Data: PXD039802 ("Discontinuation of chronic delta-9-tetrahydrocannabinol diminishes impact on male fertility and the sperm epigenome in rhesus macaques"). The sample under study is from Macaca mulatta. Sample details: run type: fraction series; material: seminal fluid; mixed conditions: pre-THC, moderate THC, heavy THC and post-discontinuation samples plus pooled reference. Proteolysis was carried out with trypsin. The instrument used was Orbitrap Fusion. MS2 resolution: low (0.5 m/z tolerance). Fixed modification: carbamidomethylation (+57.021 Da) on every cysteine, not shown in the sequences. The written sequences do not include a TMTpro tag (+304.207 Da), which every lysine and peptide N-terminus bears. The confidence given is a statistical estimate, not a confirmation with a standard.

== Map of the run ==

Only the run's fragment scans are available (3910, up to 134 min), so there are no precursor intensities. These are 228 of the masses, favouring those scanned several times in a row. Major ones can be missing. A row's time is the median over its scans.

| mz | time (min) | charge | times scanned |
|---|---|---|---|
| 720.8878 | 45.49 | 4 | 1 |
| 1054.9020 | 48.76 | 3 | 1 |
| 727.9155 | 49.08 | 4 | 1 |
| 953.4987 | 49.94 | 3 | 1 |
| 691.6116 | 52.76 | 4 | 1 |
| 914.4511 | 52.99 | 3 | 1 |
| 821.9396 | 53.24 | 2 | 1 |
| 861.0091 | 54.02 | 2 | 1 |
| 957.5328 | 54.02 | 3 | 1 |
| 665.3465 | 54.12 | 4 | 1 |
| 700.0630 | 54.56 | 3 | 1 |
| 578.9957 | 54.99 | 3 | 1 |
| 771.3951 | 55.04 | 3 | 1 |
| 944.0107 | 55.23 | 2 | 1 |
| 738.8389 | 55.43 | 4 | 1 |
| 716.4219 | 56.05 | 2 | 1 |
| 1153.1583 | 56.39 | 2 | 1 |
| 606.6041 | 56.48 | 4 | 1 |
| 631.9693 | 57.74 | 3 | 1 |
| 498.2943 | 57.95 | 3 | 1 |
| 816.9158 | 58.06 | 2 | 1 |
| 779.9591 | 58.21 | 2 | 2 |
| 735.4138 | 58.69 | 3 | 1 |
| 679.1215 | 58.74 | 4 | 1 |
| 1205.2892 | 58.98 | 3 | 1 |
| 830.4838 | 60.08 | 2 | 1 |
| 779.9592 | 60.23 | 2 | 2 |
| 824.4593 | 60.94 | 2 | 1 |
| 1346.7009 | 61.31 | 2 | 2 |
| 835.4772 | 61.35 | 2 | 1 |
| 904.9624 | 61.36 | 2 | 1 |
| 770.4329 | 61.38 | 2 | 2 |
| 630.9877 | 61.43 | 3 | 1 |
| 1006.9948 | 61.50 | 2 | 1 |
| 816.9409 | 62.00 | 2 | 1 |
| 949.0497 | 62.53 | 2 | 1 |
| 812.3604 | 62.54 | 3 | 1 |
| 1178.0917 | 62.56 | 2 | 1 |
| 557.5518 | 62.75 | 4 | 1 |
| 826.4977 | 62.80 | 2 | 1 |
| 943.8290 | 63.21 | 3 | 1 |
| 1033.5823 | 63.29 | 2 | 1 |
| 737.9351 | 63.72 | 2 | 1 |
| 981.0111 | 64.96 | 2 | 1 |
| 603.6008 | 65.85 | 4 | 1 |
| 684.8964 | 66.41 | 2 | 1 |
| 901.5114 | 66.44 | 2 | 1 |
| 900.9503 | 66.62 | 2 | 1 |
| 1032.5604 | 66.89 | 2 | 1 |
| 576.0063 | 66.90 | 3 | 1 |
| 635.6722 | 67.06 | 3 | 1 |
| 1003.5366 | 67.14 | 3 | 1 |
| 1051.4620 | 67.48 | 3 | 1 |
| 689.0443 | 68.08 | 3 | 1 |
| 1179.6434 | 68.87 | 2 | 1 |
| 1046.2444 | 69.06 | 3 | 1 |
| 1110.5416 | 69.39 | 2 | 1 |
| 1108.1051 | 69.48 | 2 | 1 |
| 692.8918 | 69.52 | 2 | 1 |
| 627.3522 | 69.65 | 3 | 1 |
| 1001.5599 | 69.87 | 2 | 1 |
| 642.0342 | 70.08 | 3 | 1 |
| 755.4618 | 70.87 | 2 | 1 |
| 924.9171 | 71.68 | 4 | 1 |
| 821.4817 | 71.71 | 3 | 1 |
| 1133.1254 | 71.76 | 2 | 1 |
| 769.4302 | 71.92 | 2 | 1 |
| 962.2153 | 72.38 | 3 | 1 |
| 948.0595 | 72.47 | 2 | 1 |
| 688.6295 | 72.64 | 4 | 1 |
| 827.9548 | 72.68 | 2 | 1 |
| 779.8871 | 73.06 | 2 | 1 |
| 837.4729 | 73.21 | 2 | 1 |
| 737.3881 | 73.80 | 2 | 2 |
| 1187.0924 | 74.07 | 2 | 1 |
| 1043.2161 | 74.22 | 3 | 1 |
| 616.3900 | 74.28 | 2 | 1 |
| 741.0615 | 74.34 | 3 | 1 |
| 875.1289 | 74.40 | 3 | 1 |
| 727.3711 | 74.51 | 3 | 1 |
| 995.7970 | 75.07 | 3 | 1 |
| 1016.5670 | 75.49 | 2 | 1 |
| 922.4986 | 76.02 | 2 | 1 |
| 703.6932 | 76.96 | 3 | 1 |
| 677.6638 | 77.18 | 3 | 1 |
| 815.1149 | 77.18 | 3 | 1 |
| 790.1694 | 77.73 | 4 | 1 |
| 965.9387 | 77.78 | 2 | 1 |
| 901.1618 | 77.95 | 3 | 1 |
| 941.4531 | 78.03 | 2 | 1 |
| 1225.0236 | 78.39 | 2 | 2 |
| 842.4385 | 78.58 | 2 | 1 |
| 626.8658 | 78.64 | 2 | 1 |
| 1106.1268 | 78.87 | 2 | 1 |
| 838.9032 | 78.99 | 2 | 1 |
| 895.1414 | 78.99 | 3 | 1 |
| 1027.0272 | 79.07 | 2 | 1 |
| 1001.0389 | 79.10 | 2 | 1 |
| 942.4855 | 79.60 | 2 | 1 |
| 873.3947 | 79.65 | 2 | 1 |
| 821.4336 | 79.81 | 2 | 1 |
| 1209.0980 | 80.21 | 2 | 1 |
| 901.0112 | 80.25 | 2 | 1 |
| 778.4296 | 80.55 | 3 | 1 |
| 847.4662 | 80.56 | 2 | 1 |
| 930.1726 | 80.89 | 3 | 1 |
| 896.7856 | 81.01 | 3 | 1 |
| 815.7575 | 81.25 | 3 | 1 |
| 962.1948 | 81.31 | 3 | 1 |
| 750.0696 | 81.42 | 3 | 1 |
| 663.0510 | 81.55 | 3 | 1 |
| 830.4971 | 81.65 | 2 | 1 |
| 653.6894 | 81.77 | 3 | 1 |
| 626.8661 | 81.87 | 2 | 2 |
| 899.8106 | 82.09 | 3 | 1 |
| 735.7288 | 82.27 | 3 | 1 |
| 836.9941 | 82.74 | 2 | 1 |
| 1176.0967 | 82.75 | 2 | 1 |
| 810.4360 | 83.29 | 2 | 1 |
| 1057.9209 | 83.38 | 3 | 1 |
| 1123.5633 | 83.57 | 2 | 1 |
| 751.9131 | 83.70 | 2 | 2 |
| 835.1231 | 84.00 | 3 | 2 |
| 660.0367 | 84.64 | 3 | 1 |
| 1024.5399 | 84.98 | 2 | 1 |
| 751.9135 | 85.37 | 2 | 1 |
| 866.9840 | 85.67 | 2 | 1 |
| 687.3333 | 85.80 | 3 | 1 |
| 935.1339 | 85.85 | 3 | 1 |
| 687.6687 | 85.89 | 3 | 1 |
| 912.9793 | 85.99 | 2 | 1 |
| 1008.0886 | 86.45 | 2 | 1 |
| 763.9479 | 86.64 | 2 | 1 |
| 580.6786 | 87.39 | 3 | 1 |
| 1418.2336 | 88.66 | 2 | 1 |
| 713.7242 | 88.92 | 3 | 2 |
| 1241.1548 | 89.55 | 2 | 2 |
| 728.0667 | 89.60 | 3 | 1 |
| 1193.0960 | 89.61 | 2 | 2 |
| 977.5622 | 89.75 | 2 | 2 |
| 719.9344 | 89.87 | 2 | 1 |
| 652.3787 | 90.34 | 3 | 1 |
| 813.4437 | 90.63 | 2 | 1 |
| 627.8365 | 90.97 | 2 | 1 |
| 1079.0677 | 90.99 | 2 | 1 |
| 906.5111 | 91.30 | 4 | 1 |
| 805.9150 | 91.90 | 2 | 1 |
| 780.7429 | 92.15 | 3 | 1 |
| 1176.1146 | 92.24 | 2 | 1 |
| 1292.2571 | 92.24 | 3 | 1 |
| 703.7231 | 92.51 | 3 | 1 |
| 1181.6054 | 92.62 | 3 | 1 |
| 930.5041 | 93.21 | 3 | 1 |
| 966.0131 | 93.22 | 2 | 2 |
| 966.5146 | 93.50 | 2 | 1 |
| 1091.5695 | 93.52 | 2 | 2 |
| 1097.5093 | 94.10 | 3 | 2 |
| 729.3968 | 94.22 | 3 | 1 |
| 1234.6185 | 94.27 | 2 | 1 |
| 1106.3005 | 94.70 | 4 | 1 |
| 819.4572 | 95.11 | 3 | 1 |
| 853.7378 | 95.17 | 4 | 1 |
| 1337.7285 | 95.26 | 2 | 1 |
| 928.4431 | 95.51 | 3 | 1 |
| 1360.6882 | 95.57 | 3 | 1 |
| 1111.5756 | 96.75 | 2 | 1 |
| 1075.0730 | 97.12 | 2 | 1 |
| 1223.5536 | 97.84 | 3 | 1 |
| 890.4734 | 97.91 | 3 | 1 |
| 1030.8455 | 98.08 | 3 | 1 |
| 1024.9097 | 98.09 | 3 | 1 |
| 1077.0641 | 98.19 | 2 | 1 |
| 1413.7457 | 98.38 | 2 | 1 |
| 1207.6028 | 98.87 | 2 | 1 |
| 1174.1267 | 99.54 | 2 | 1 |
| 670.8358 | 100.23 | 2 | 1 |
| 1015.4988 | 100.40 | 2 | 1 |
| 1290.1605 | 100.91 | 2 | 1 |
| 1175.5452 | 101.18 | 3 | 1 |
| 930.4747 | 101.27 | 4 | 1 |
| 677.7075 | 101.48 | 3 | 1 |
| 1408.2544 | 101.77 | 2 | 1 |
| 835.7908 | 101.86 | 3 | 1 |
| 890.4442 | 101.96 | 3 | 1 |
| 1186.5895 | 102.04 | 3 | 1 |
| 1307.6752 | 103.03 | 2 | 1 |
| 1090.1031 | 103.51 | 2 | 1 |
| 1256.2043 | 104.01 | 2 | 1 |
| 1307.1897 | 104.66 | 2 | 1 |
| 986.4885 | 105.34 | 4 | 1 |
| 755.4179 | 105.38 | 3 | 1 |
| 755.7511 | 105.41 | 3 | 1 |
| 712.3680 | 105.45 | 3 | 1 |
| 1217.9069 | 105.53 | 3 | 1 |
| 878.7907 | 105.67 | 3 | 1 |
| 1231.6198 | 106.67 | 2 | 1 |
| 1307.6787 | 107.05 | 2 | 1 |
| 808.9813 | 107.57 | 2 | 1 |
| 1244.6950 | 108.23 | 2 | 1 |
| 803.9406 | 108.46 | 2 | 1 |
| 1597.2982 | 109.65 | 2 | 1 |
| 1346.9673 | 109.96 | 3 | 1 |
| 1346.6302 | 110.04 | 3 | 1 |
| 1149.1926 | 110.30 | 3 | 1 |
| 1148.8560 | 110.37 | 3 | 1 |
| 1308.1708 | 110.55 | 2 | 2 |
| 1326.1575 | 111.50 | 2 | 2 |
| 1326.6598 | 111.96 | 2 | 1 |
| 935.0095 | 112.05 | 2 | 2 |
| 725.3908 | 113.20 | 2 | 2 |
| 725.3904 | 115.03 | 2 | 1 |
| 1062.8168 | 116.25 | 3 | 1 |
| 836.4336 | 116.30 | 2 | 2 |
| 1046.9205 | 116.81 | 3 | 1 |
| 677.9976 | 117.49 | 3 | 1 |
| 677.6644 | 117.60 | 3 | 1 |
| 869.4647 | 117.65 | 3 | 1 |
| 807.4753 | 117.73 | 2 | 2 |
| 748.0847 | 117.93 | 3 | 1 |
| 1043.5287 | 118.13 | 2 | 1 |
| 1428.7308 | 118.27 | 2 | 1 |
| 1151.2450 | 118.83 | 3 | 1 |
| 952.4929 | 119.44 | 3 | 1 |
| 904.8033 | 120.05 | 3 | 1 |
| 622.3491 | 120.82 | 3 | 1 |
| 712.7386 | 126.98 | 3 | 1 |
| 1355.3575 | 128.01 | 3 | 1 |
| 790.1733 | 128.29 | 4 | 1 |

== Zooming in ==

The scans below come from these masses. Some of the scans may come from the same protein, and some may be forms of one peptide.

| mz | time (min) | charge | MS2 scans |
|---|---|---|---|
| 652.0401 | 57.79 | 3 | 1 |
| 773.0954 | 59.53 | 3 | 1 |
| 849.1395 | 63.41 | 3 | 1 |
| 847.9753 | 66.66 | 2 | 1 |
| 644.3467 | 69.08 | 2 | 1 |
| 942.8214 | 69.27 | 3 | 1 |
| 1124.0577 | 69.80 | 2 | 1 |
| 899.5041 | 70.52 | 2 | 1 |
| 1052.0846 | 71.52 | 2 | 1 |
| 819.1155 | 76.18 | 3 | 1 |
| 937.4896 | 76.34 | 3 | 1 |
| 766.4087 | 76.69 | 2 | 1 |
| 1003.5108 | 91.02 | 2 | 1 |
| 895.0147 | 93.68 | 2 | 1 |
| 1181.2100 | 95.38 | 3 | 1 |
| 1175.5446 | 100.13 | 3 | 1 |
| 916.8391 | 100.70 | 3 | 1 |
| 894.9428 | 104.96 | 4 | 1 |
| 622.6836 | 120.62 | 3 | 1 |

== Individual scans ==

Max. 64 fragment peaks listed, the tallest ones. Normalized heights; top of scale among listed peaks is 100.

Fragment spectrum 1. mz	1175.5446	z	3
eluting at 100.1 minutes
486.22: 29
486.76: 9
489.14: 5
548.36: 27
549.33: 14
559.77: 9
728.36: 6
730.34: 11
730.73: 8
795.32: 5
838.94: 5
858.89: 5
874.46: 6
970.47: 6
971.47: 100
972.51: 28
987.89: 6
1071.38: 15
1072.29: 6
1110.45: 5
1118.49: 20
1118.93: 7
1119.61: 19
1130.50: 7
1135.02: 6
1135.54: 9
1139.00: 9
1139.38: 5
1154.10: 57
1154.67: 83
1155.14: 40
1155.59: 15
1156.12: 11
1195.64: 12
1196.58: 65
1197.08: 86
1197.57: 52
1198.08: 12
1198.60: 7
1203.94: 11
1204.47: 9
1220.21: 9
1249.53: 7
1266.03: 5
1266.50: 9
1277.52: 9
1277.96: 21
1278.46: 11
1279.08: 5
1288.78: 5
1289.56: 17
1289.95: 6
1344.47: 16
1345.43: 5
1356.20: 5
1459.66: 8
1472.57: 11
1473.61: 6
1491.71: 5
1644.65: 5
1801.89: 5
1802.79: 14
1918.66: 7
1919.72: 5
Match: AQCDEYCIQGDNCFPIMFPPNDPK
Match confidence: very likely, 90%
Source protein: Lactoperoxidase (EGK_08576, G7NHR9)
Identified fragments: y2 at 548.36, y5 at 874.46, y6 at 971.47, y7 at 1118.49, y7^2 at 559.77, y8 at 1249.53, y10 at 1459.66, y10^2 at 730.34, b6 at 1071.38, b8 at 1344.47, b9 at 1472.57, b11 at 1644.65, b13 at 1918.66, b17^2 at 1203.94, b18^2 at 1277.96, b2-18 or y6^2 at 486.22, y6 iso1 at 972.51, b6 iso1 at 1072.29, b8 iso1 at 1345.43, b9 iso1 at 1473.61, b13 iso1 at 1919.72

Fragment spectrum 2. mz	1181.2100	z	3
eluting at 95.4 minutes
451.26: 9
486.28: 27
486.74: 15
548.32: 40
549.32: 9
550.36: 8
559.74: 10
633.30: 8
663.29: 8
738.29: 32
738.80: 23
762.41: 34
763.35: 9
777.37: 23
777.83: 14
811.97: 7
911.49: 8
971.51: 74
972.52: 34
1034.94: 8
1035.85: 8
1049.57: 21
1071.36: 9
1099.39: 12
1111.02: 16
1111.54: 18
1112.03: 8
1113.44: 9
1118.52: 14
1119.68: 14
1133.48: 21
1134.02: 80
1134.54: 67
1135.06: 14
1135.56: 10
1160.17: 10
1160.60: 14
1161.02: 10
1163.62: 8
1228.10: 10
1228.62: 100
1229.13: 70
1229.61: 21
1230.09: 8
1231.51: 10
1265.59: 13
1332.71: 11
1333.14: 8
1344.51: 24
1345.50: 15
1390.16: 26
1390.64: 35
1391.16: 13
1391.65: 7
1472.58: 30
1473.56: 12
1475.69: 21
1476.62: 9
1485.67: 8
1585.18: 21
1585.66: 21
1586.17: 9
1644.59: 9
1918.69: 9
Match: AQCDEYCIQGDNCFPIM(+15.99)FPPNDPK via the M+1 peak
Match confidence: likely, 80%
Competing matches: AQCDEYCIQGDN(+0.98)CFPIM(+15.99)FPPNDPK (long shot, 5%)
Source protein: Lactoperoxidase (EGK_08576, G7NHR9)
Identified fragments for the leading candidate: y1 at 451.26, y2 at 548.32, y3 at 663.29, y4 at 777.37, y6 at 971.51, y7 at 1118.52, y7^2 at 559.74, y8 at 1265.59, y8^2 at 633.30, y10 at 1475.69, y10^2 at 738.29, y11^2 at 811.97, y15^2 at 1034.94, y16^2 at 1099.39, b6 at 1071.36, b7 at 1231.51, b8 at 1344.51, b9 at 1472.58, b11 at 1644.59, b13 at 1918.69, b2-18 or y6^2 at 486.28, y2 iso1 at 549.32, y6 iso1 at 972.52, b8 iso1 at 1345.50, b9 iso1 at 1473.56, y10 iso1 at 1476.62

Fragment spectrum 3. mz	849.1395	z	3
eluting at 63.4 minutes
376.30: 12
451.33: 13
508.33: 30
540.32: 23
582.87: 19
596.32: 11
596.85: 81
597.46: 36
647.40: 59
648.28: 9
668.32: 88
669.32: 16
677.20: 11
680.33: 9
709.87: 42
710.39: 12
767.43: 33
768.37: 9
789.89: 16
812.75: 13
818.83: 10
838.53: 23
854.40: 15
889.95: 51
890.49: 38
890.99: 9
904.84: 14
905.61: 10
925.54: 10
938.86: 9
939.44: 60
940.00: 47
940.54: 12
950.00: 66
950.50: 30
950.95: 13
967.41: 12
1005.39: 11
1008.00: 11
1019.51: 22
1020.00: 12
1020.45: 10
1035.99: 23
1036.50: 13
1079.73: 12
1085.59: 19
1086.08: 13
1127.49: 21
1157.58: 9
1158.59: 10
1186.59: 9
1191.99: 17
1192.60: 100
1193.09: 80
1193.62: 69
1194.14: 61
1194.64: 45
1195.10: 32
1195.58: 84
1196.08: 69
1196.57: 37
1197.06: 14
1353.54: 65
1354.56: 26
Match: AVGDKLPECEAVCGK
Match confidence: near certain, 99%
Source protein: Peptidase S1 domain-containing protein (EGK_12957, G7NQN4)
Identified fragments: y1 at 451.33, y2 at 508.33, y3 at 668.32, y4 at 767.43, y5 at 838.53, y6 at 967.41, y7 at 1127.49, y9 at 1353.54, y9^2 at 677.20, y11^2 at 950.00, y12^2 at 1008.00, y13^2 at 1035.99, y14^2 at 1085.59, b1 at 376.30, b4 at 647.40, b5 at 1079.73, b5^2 at 540.32, b6 at 1192.60, b6^2 at 596.85, b8^2 at 709.87, b9^2 at 789.89, b10^2 at 854.40, b11^2 at 889.95, b12^2 at 939.44, b13^2 at 1019.51, b4 iso1 at 648.28, y3 iso1 at 669.32, y4 iso1 at 768.37, y9 iso1 at 1354.56

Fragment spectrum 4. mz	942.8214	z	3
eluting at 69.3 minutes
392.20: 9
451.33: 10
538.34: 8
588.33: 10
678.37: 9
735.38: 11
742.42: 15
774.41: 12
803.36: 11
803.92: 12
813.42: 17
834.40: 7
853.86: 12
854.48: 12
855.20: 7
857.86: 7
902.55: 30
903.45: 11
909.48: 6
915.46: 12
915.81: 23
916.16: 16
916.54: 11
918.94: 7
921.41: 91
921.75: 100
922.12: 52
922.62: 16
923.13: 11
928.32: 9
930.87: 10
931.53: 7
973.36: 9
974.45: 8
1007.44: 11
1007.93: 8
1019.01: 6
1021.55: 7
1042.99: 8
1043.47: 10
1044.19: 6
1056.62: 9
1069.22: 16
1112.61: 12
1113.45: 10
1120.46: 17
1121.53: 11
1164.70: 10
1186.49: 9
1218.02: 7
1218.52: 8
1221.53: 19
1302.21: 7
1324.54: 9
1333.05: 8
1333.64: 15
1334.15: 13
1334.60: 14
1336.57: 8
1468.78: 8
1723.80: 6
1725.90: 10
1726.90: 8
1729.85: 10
Match: SPVGEQPILNEHTFCAGM(+15.99)SK
Match confidence: near certain, 99%
Source protein: Peptidase S1 domain-containing protein (EGK_12957, G7NQN4)
Identified fragments: y1 at 451.33, y2 at 538.34, y4 at 742.42, y5 at 813.42, y6 at 973.36, y7 at 1120.46, y8 at 1221.53, y12^2 at 857.86, y19^2 at 1218.52, b1 at 392.20, b3 at 588.33, b5 at 774.41, b6 at 902.55, b8 at 1112.61, b11 at 1468.78, b12^2 at 803.92, b13^2 at 853.86, b15^2 at 1007.44, b16^2 at 1043.47, b11^2 or y10-18^2 at 735.38, b6 iso1 at 903.45, b8 iso1 at 1113.45, y7 iso1 at 1121.53

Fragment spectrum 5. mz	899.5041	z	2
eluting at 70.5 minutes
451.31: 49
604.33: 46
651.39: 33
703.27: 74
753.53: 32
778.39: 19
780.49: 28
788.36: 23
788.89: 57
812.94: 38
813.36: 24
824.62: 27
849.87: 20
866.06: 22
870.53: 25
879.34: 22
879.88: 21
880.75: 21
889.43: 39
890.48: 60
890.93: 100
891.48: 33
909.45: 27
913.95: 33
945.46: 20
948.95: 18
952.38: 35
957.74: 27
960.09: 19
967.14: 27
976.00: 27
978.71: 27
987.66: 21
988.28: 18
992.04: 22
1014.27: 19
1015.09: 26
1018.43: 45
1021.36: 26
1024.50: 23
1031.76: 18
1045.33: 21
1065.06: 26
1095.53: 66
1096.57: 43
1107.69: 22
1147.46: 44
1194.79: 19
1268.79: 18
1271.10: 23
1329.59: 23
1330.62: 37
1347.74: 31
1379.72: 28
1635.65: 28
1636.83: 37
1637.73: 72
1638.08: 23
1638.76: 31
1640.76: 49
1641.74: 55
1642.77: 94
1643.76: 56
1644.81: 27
Match: NGQVWEESLK
Match confidence: near certain, 99%
Source protein: Lactoperoxidase (EGK_08576, G7NHR9)
Identified fragments: y1 at 451.31, y3 at 651.39, y4 at 780.49, y5 at 909.45, y6 at 1095.53, y9 at 1379.72, b3 at 604.33, b4 at 703.27, b5 at 889.43, b6 at 1018.43, b7 at 1147.46, b9 at 1347.74, b9-18 at 1329.59, b9-17 at 1330.62, prec-18^2 at 890.93, y6 iso1 at 1096.57

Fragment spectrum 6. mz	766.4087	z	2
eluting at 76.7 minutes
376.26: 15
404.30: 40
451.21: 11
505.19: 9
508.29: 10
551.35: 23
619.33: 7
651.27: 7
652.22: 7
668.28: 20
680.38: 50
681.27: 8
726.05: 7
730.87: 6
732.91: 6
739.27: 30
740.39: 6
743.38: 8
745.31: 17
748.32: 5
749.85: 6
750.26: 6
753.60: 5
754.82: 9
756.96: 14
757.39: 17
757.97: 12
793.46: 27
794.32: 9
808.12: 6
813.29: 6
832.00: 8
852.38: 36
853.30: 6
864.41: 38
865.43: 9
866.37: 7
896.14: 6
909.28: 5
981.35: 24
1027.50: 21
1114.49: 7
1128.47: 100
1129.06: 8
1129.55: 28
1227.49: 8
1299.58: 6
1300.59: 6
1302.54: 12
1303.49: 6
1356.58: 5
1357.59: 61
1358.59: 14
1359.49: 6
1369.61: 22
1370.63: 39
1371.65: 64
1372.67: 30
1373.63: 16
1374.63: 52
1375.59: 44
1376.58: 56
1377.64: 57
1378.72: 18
Match: VFEIAYSQDR
Match confidence: near certain, 99%
Source protein: Beta-galactosidase (GLB1, A0A1D5RDB4)
Identified fragments: y4 at 505.19, y5 at 668.28, y6 at 739.27, y7 at 852.38, y8 at 981.35, y9 at 1128.47, b1 at 404.30, b2 at 551.35, b3 at 680.38, b4 at 793.46, b5 at 864.41, b6 at 1027.50, b7 at 1114.49, b9 at 1357.59, y5-17 at 651.27, a1 at 376.26, a3 at 652.22, prec-18^2 at 757.39, b3 iso1 at 681.27, y6 iso1 at 740.39, b4 iso1 at 794.32, y7 iso1 at 853.30, b5 iso1 at 865.43, b9 iso1 at 1358.59

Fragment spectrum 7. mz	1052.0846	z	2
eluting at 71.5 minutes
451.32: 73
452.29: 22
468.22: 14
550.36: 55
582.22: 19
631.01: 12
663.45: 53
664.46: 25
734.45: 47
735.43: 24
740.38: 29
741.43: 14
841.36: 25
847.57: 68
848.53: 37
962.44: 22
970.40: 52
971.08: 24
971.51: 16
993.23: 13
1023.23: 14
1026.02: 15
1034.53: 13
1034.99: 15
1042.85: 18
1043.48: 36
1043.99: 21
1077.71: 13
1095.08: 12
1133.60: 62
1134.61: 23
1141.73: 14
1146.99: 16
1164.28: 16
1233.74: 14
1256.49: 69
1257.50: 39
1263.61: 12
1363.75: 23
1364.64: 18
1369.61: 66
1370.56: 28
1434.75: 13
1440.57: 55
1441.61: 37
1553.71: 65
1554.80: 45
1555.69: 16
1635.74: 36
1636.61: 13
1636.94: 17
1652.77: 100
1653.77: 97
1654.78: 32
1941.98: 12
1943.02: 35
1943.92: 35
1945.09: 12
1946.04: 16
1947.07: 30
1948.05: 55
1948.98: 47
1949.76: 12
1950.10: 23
Match: YNSATEGNDIALVK
Match confidence: near certain, 99%
Source protein: Acrosin (ACR, F7G426)
Identified fragments: y1 at 451.32, y2 at 550.36, y3 at 663.45, y4 at 734.45, y5 at 847.57, y6 at 962.44, y8 at 1133.60, y10 at 1363.75, y11 at 1434.75, y13 at 1635.74, b1 at 468.22, b2 at 582.22, b4 at 740.38, b5 at 841.36, b6 at 970.40, b9 at 1256.49, b10 at 1369.61, b11 at 1440.57, b12 at 1553.71, b13 at 1652.77, prec-18^2 at 1043.48, prec-17^2 at 1043.99, y1 iso1 at 452.29, y3 iso1 at 664.46, y4 iso1 at 735.43, b4 iso1 at 741.43, y5 iso1 at 848.53, y8 iso1 at 1134.61, b9 iso1 at 1257.50, y10 iso1 at 1364.64, b10 iso1 at 1370.56, b11 iso1 at 1441.61, b12 iso1 at 1554.80, y13 iso1 at 1636.61, b13 iso1 at 1653.77

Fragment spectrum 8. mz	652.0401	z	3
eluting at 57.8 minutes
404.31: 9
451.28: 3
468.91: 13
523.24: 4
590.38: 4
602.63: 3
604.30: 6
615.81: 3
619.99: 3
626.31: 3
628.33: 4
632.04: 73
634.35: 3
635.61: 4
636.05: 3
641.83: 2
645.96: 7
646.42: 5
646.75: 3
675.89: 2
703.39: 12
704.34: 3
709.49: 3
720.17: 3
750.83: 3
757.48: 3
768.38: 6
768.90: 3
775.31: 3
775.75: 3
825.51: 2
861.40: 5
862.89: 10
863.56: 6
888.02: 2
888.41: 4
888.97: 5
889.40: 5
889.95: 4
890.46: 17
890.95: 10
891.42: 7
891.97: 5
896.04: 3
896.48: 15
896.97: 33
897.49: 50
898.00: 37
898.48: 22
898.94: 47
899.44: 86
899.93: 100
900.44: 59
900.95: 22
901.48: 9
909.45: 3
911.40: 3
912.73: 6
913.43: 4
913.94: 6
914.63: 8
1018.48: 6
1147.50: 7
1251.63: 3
Relative to scan 5, the neutral mass is about 156.10 Da heavier. Recurring here: that scan's b3, b4, b5, b6 and b7. Shifted by that mass: scan 5's y6 to 1251.63 (y7 here).
Match: NGQVWEESLKR
Match confidence: very likely, 90%
Source protein: Lactoperoxidase (EGK_08576, G7NHR9)
Identified fragments: y4^2 at 404.31, y5^2 at 468.91, y7 at 1251.63, y7^2 at 626.31, y8^2 at 675.89, y10^2 at 768.38, b3 at 604.30, b4 at 703.39, b5 at 889.40, b6 at 1018.48, b7 at 1147.50, b10^2 at 890.46, y2-17 at 590.38, b4 iso1 at 704.34

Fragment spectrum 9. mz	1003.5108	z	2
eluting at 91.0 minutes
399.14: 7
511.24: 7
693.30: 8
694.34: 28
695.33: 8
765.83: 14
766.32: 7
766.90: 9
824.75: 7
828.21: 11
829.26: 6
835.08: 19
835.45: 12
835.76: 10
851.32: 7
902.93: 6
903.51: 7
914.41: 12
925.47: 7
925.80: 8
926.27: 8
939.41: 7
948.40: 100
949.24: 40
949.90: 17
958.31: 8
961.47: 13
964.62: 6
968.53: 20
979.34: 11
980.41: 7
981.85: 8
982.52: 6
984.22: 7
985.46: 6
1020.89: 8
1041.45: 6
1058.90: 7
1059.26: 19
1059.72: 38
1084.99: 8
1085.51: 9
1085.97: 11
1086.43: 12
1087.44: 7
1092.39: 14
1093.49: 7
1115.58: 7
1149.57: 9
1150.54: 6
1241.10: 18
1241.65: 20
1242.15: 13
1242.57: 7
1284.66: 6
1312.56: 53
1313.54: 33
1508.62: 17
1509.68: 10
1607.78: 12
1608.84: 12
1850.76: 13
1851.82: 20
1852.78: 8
Match: EGAMSAQLGYPVVGWH
Match confidence: near certain, 98%
Source protein: Dystroglycan 1 (DAG1, I0FPJ6)
Identified fragments: y3 at 399.14, y6 at 694.34, y8 at 914.41, y12 at 1313.54, b4 at 693.30, b6 at 851.32, b7 at 979.34, b8 at 1092.39, b9 at 1149.57, b10 at 1312.56, b12 at 1508.62, b13 at 1607.78, b15 at 1850.76, b7-18 at 961.47, a10 at 1284.66, y6 iso1 at 695.33, b7 iso1 at 980.41, b8 iso1 at 1093.49, b9 iso1 at 1150.54, b12 iso1 at 1509.68, b13 iso1 at 1608.84

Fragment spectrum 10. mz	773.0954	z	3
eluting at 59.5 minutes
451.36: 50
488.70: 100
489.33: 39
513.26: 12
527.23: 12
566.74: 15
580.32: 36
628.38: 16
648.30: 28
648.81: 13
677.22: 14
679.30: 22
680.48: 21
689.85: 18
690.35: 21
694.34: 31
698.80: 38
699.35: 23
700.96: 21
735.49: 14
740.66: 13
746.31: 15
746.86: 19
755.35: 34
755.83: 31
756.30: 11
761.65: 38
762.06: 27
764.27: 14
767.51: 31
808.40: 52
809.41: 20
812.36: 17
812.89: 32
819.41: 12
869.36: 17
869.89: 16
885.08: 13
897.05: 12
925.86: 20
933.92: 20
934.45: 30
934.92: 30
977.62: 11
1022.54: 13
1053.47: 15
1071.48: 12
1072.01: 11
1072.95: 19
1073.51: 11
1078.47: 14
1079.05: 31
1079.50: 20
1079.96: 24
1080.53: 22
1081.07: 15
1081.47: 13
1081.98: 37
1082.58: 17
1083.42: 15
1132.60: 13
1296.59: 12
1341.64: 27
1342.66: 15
Match: LRTEGDGVYTLNNEK
Match confidence: near certain, 99%
Source protein: Peptidase S1 domain-containing protein (EGK_12957, G7NQN4)
Identified fragments: y1 at 451.36, y2 at 580.32, y3 at 694.34, y4 at 808.40, y6 at 1022.54, y9 at 1341.64, b6^2 at 488.70, b8 at 1132.60, b8^2 at 566.74, b9^2 at 648.30, b10^2 at 698.80, b11^2 at 755.35, b12^2 at 812.89, b13^2 at 869.36, b14^2 at 934.45, b10-18^2 at 689.85, y4 iso1 at 809.41, y9 iso1 at 1342.66

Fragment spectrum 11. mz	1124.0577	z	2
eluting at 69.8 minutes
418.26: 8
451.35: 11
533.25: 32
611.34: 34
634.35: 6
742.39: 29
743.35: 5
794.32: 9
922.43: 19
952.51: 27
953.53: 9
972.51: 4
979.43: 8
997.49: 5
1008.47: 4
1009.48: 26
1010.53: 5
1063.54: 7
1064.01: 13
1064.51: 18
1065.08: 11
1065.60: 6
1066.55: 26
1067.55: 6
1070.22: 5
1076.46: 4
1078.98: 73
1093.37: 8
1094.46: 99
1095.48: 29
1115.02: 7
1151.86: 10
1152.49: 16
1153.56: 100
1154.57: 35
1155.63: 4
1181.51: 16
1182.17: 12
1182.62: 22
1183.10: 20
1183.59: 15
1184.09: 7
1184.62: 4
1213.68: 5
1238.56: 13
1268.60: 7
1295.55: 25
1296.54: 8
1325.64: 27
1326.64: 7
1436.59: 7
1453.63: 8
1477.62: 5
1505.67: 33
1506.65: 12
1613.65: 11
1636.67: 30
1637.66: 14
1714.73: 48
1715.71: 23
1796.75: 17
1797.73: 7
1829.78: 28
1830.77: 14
Match: IDTCQGDSGGPLMCK
Match confidence: near certain, 99%
Source protein: Acrosin (ACR, F7G426)
Identified fragments: y1 at 451.35, y2 at 611.34, y3 at 742.39, y5 at 952.51, y6 at 1009.48, y7 at 1066.55, y8 at 1153.56, y9 at 1268.60, y10 at 1325.64, y11 at 1453.63, y12 at 1613.65, y13 at 1714.73, y14 at 1829.78, b1 at 418.26, b2 at 533.25, b3 at 634.35, b4 at 794.32, b5 at 922.43, b6 at 979.43, b7 at 1094.46, b8 at 1181.51, b9 at 1238.56, b10 at 1295.55, b12 at 1505.67, b13 at 1636.67, b14 at 1796.75, y11-17 at 1436.59, b7-18 at 1076.46, a12 at 1477.62, prec-18^2 at 1115.02, y3 iso1 at 743.35, y5 iso1 at 953.53, y6 iso1 at 1010.53, y7 iso1 at 1067.55, b7 iso1 at 1095.48, y8 iso1 at 1154.57, b10 iso1 at 1296.54, y10 iso1 at 1326.64, b12 iso1 at 1506.65, b13 iso1 at 1637.66, y13 iso1 at 1715.71, b14 iso1 at 1797.73, y14 iso1 at 1830.77

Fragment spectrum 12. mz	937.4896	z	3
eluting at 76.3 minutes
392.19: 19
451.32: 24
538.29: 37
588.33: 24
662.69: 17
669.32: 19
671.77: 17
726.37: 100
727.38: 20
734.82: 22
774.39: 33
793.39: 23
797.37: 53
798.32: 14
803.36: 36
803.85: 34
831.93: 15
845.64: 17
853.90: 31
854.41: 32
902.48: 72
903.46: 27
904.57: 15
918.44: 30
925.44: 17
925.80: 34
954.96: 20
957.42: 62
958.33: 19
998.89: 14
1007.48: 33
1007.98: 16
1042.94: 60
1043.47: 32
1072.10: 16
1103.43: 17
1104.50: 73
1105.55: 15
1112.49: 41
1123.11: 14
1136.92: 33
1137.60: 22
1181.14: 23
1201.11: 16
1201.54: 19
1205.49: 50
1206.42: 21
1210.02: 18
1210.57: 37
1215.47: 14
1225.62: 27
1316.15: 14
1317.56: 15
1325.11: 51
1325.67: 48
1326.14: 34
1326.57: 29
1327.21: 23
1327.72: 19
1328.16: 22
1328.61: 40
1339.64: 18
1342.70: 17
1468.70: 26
Relative to scan 4, this peptide measures about 16.00 Da lighter. Recurring here: scan 4's b1, b3, b5, b6, b11, b15^2, y1 and y2. Shifted by that mass: that scan's y4 to 726.37, y5 to 797.37, y6 to 957.42, y7 to 1104.50, y8 to 1205.49.
Match: SPVGEQPILNEHTFCAGMSK
Match confidence: near certain, 99%
Source protein: Peptidase S1 domain-containing protein (EGK_12957, G7NQN4)
Identified fragments: y1 at 451.32, y2 at 538.29, y3 at 669.32, y4 at 726.37, y5 at 797.37, y6 at 957.42, y7 at 1104.50, y8 at 1205.49, y9 at 1342.70, y9^2 at 671.77, y11^2 at 793.39, y14^2 at 954.96, y19^2 at 1210.57, b1 at 392.19, b3 at 588.33, b5 at 774.39, b6 at 902.48, b9 at 1225.62, b10 at 1339.64, b11 at 1468.70, b11^2 at 734.82, b12^2 at 803.36, b13^2 at 854.41, b15^2 at 1007.48, b16^2 at 1042.94, b18^2 at 1136.92, y19-18^2 at 1201.11, b14-18^2 at 918.44, b8 or y17^2 at 1112.49, y4 iso1 at 727.38, y5 iso1 at 798.32, b6 iso1 at 903.46, y6 iso1 at 958.33, y7 iso1 at 1105.55, y8 iso1 at 1206.42

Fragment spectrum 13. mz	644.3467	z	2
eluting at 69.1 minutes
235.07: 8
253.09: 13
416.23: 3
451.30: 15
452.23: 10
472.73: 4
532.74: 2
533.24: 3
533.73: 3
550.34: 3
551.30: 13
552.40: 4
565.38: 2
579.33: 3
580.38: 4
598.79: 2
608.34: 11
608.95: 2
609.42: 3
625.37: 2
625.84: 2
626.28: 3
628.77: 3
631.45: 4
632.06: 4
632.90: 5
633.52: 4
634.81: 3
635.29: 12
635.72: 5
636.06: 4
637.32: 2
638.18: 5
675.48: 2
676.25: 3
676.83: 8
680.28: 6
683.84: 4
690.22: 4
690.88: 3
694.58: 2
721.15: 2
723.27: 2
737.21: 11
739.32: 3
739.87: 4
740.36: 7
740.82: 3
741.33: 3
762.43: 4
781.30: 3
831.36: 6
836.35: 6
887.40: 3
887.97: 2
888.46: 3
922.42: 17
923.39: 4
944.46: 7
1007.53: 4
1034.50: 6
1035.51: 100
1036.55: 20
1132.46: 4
Match: FVGPGCLPH
Match confidence: near certain, 99%
Source protein: Acrosin (ACR, F7G426)
Identified fragments: y2 at 253.09, y6 at 680.28, y7 at 737.21, y8 at 836.35, b1 at 452.23, b2 at 551.30, b3 at 608.34, b5 at 762.43, b6 at 922.42, b7 at 1035.51, y2-18 at 235.07, b2-18 at 533.24, a3 at 580.38, a7 at 1007.53, prec-18^2 at 635.29, b2 iso1 at 552.40, b6 iso1 at 923.39, b7 iso1 at 1036.55

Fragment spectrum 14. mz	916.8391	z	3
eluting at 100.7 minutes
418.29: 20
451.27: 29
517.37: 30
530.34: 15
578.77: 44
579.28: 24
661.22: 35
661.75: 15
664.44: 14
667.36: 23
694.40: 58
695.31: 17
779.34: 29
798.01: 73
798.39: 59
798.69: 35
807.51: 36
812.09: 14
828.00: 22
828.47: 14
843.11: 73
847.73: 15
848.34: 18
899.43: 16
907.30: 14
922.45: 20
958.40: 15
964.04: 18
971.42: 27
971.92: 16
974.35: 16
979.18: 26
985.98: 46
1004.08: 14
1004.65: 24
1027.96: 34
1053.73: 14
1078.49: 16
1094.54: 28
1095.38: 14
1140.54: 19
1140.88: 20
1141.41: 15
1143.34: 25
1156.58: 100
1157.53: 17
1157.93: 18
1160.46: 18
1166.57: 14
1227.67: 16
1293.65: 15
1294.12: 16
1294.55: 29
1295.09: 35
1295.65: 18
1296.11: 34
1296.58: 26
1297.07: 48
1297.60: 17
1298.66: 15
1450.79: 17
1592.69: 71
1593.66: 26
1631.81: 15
Match: IVFDSIDNLEAAPHDIGSVK
Match confidence: near certain, 99%
Source protein: N-acetyl-D-glucosamine kinase (EGK_05429, A0A8J8XGM2)
Identified fragments: y1 at 451.27, y4 at 694.40, y5 at 807.51, y6 at 922.45, y7^2 at 530.34, y8 at 1156.58, y8^2 at 578.77, y9 at 1227.67, y13^2 at 828.00, y16^2 at 985.98, y19^2 at 1166.57, b1 at 418.29, b2 at 517.37, b3 at 664.44, b4 at 779.34, b7 at 1094.54, b10 at 1450.79, b12 at 1592.69, b15^2 at 971.42, b16^2 at 1027.96, b5-18 at 848.34, b19-18^2 at 1140.54, a9 at 1293.65, y4 iso1 at 695.31, b7 iso1 at 1095.38, y8 iso1 at 1157.53, b12 iso1 at 1593.66

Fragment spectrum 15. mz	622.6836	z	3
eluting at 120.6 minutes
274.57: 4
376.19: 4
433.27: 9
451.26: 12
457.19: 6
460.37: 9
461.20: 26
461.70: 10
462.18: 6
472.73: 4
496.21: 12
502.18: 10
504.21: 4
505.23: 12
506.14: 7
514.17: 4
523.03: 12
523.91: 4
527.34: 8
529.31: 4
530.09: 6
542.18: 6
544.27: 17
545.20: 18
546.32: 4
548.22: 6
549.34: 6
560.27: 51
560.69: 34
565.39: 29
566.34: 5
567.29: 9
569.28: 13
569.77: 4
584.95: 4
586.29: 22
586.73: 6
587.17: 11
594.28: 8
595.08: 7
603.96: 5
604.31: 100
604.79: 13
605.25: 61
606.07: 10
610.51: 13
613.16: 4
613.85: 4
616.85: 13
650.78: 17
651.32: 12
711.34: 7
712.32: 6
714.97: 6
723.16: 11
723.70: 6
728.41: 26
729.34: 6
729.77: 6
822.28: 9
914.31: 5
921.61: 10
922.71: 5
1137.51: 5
Match: not identified

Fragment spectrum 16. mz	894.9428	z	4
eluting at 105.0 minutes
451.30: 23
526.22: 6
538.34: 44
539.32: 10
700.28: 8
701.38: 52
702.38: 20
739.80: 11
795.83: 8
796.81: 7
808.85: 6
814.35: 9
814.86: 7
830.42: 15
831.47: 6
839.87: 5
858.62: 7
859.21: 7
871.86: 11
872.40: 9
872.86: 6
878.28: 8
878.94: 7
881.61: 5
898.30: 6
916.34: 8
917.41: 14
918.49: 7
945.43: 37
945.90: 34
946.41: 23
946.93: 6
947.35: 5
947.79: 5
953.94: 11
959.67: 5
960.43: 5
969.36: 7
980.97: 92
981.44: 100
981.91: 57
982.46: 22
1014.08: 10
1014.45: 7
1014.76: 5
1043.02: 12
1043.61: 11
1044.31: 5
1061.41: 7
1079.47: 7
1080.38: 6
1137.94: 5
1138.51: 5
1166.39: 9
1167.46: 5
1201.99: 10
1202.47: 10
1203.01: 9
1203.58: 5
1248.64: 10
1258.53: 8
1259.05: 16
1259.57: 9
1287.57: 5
Match: MQWGQIVDHDLDFAPDTELGSSEYSK
Match confidence: near certain, 99%
Source protein: Lactoperoxidase (EGK_08576, G7NHR9)
Identified fragments: y1 at 451.30, y2 at 538.34, y3 at 701.38, y4 at 830.42, y5 at 917.41, y7 at 1061.41, y12^2 at 808.85, b9^2 at 700.28, b11^2 at 814.35, b12^2 at 871.86, b13^2 at 945.43, b14^2 at 981.44, b18^2 at 1202.47, b19^2 at 1259.05, y2 iso1 at 539.32, y3 iso1 at 702.38, y4 iso1 at 831.47, y5 iso1 at 918.49

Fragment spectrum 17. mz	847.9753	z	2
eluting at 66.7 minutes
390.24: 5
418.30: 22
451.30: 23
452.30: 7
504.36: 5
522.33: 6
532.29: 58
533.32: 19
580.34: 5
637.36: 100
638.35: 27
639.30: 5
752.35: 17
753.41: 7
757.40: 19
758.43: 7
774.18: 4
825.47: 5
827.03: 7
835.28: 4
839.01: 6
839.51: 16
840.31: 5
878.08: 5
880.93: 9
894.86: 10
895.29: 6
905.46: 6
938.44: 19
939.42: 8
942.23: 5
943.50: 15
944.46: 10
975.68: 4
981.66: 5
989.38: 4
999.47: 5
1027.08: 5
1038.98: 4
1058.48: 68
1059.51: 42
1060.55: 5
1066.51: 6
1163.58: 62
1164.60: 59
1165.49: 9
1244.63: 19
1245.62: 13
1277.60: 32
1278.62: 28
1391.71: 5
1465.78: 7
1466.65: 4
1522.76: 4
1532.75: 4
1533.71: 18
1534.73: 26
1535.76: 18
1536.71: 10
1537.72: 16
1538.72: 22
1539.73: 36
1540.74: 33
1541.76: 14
Match: LNPQWDGEK
Match confidence: near certain, 99%
Source protein: Lactoperoxidase (EGK_08576, G7NHR9)
Identified fragments: y1 at 451.30, y2 at 580.34, y3 at 637.36, y4 at 752.35, y5 at 938.44, y6 at 1066.51, y7 at 1163.58, y8 at 1277.60, b1 at 418.30, b2 at 532.29, b4 at 757.40, b5 at 943.50, b6 at 1058.48, b8 at 1244.63, a1 at 390.24, a2 at 504.36, prec-18^2 at 839.01, y1 iso1 at 452.30, b2 iso1 at 533.32, y3 iso1 at 638.35, y4 iso1 at 753.41, b4 iso1 at 758.43, y5 iso1 at 939.42, b5 iso1 at 944.46, b6 iso1 at 1059.51, b8 iso1 at 1245.62, y8 iso1 at 1278.62

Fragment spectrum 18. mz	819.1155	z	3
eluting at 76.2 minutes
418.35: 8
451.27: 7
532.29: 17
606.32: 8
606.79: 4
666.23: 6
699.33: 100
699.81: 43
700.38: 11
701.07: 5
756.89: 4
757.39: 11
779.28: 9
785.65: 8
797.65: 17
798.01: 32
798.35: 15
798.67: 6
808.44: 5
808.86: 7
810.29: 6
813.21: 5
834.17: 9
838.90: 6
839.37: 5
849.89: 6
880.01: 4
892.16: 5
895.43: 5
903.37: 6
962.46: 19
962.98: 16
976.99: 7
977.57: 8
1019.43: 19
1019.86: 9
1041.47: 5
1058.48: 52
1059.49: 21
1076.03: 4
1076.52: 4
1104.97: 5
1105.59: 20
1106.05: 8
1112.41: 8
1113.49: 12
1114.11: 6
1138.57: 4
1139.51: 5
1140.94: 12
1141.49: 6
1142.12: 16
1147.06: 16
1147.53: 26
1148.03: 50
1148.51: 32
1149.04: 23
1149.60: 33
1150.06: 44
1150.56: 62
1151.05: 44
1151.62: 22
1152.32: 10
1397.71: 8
Compared with scan 17, the neutral mass is about 760.39 Da heavier. Recurring here: scan 17's b1, b2, b4 and b6. Moved by the same mass: scan 17's y3 to 1397.71 (y9 here).
Match: LNPQWDGEKLYQEAR
Match confidence: near certain, 99%
Source protein: Lactoperoxidase (EGK_08576, G7NHR9)
Identified fragments: y5 at 666.23, y6 at 779.28, y7^2 at 606.32, y9 at 1397.71, y9^2 at 699.33, y10^2 at 756.89, y11^2 at 849.89, y13^2 at 962.46, y14^2 at 1019.43, b1 at 418.35, b2 at 532.29, b4 at 757.39, b6 at 1058.48, b9^2 at 838.90, b10^2 at 895.43, b11^2 at 976.99, b13^2 at 1105.59, b14^2 at 1140.94, prec-18^3 at 813.21, b6 iso1 at 1059.49

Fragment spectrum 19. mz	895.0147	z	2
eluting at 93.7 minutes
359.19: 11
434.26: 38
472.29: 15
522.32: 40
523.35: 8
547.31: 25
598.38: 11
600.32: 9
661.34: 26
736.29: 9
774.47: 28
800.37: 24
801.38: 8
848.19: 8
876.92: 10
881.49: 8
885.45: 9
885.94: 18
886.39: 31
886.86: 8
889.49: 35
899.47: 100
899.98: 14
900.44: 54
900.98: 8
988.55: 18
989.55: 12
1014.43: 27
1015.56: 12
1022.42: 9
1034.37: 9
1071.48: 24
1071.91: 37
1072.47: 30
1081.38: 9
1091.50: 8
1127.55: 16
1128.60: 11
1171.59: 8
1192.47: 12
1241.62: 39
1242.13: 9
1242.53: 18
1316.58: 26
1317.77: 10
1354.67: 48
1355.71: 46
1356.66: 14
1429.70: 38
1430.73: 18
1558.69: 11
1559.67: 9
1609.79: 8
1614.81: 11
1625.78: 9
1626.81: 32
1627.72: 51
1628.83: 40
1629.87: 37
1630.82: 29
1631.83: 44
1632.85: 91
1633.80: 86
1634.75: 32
Match: no confident match

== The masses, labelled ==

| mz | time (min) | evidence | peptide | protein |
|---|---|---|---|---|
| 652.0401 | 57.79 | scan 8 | NGQVWEESLKR | Lactoperoxidase (G7NHR9) |
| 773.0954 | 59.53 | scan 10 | LRTEGDGVYTLNNEK | Peptidase S1 domain-containing protein (G7NQN4) |
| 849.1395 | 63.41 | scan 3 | AVGDKLPECEAVCGK | Peptidase S1 domain-containing protein (G7NQN4) |
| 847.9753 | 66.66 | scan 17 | LNPQWDGEK | Lactoperoxidase (G7NHR9) |
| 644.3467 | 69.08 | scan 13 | FVGPGCLPH | ACR |
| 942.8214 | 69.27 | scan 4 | SPVGEQPILNEHTFCAGM(+15.99)SK | Peptidase S1 domain-containing protein (G7NQN4) |
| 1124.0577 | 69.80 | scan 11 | IDTCQGDSGGPLMCK | ACR |
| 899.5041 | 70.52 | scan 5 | NGQVWEESLK | Lactoperoxidase (G7NHR9) |
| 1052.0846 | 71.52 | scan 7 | YNSATEGNDIALVK | ACR |
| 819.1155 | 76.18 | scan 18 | LNPQWDGEKLYQEAR | Lactoperoxidase (G7NHR9) |
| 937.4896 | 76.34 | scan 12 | SPVGEQPILNEHTFCAGMSK | Peptidase S1 domain-containing protein (G7NQN4) |
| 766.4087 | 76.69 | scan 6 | VFEIAYSQDR | GLB1 |
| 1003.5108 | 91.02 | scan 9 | EGAMSAQLGYPVVGWH | DAG1 |
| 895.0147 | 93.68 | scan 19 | unlabelled | - |
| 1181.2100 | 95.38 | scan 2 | AQCDEYCIQGDNCFPIM(+15.99)FPPNDPK via the M+1 peak (modification uncertain) | Lactoperoxidase (G7NHR9) |
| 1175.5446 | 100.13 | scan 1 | AQCDEYCIQGDNCFPIMFPPNDPK | Lactoperoxidase (G7NHR9) |
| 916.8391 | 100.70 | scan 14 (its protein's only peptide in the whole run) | IVFDSIDNLEAAPHDIGSVK | N-acetyl-D-glucosamine kinase (A0A8J8XGM2) (rests on one peptide) |
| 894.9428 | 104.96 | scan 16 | MQWGQIVDHDLDFAPDTELGSSEYSK | Lactoperoxidase (G7NHR9) |
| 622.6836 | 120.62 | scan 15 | unlabelled | - |

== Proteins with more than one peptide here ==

- Scans 1, 2, 5, 8, 16, 17 and 18: 6 peptides of Lactoperoxidase (EGK_08576, G7NHR9). These scans cover residues 87-97, 218-267 and 400-414 of its 715 residues.
- Scans 3, 4, 10 and 12: 3 peptides of Peptidase S1 domain-containing protein (EGK_12957, G7NQN4). These scans cover residues 98-112, 118-132 and 307-326 of its 387 residues.
- Scans 7, 11 and 13: 3 peptides of Acrosin (ACR, F7G426). These scans cover residues 134-147, 157-165 and 233-247 of its 419 residues.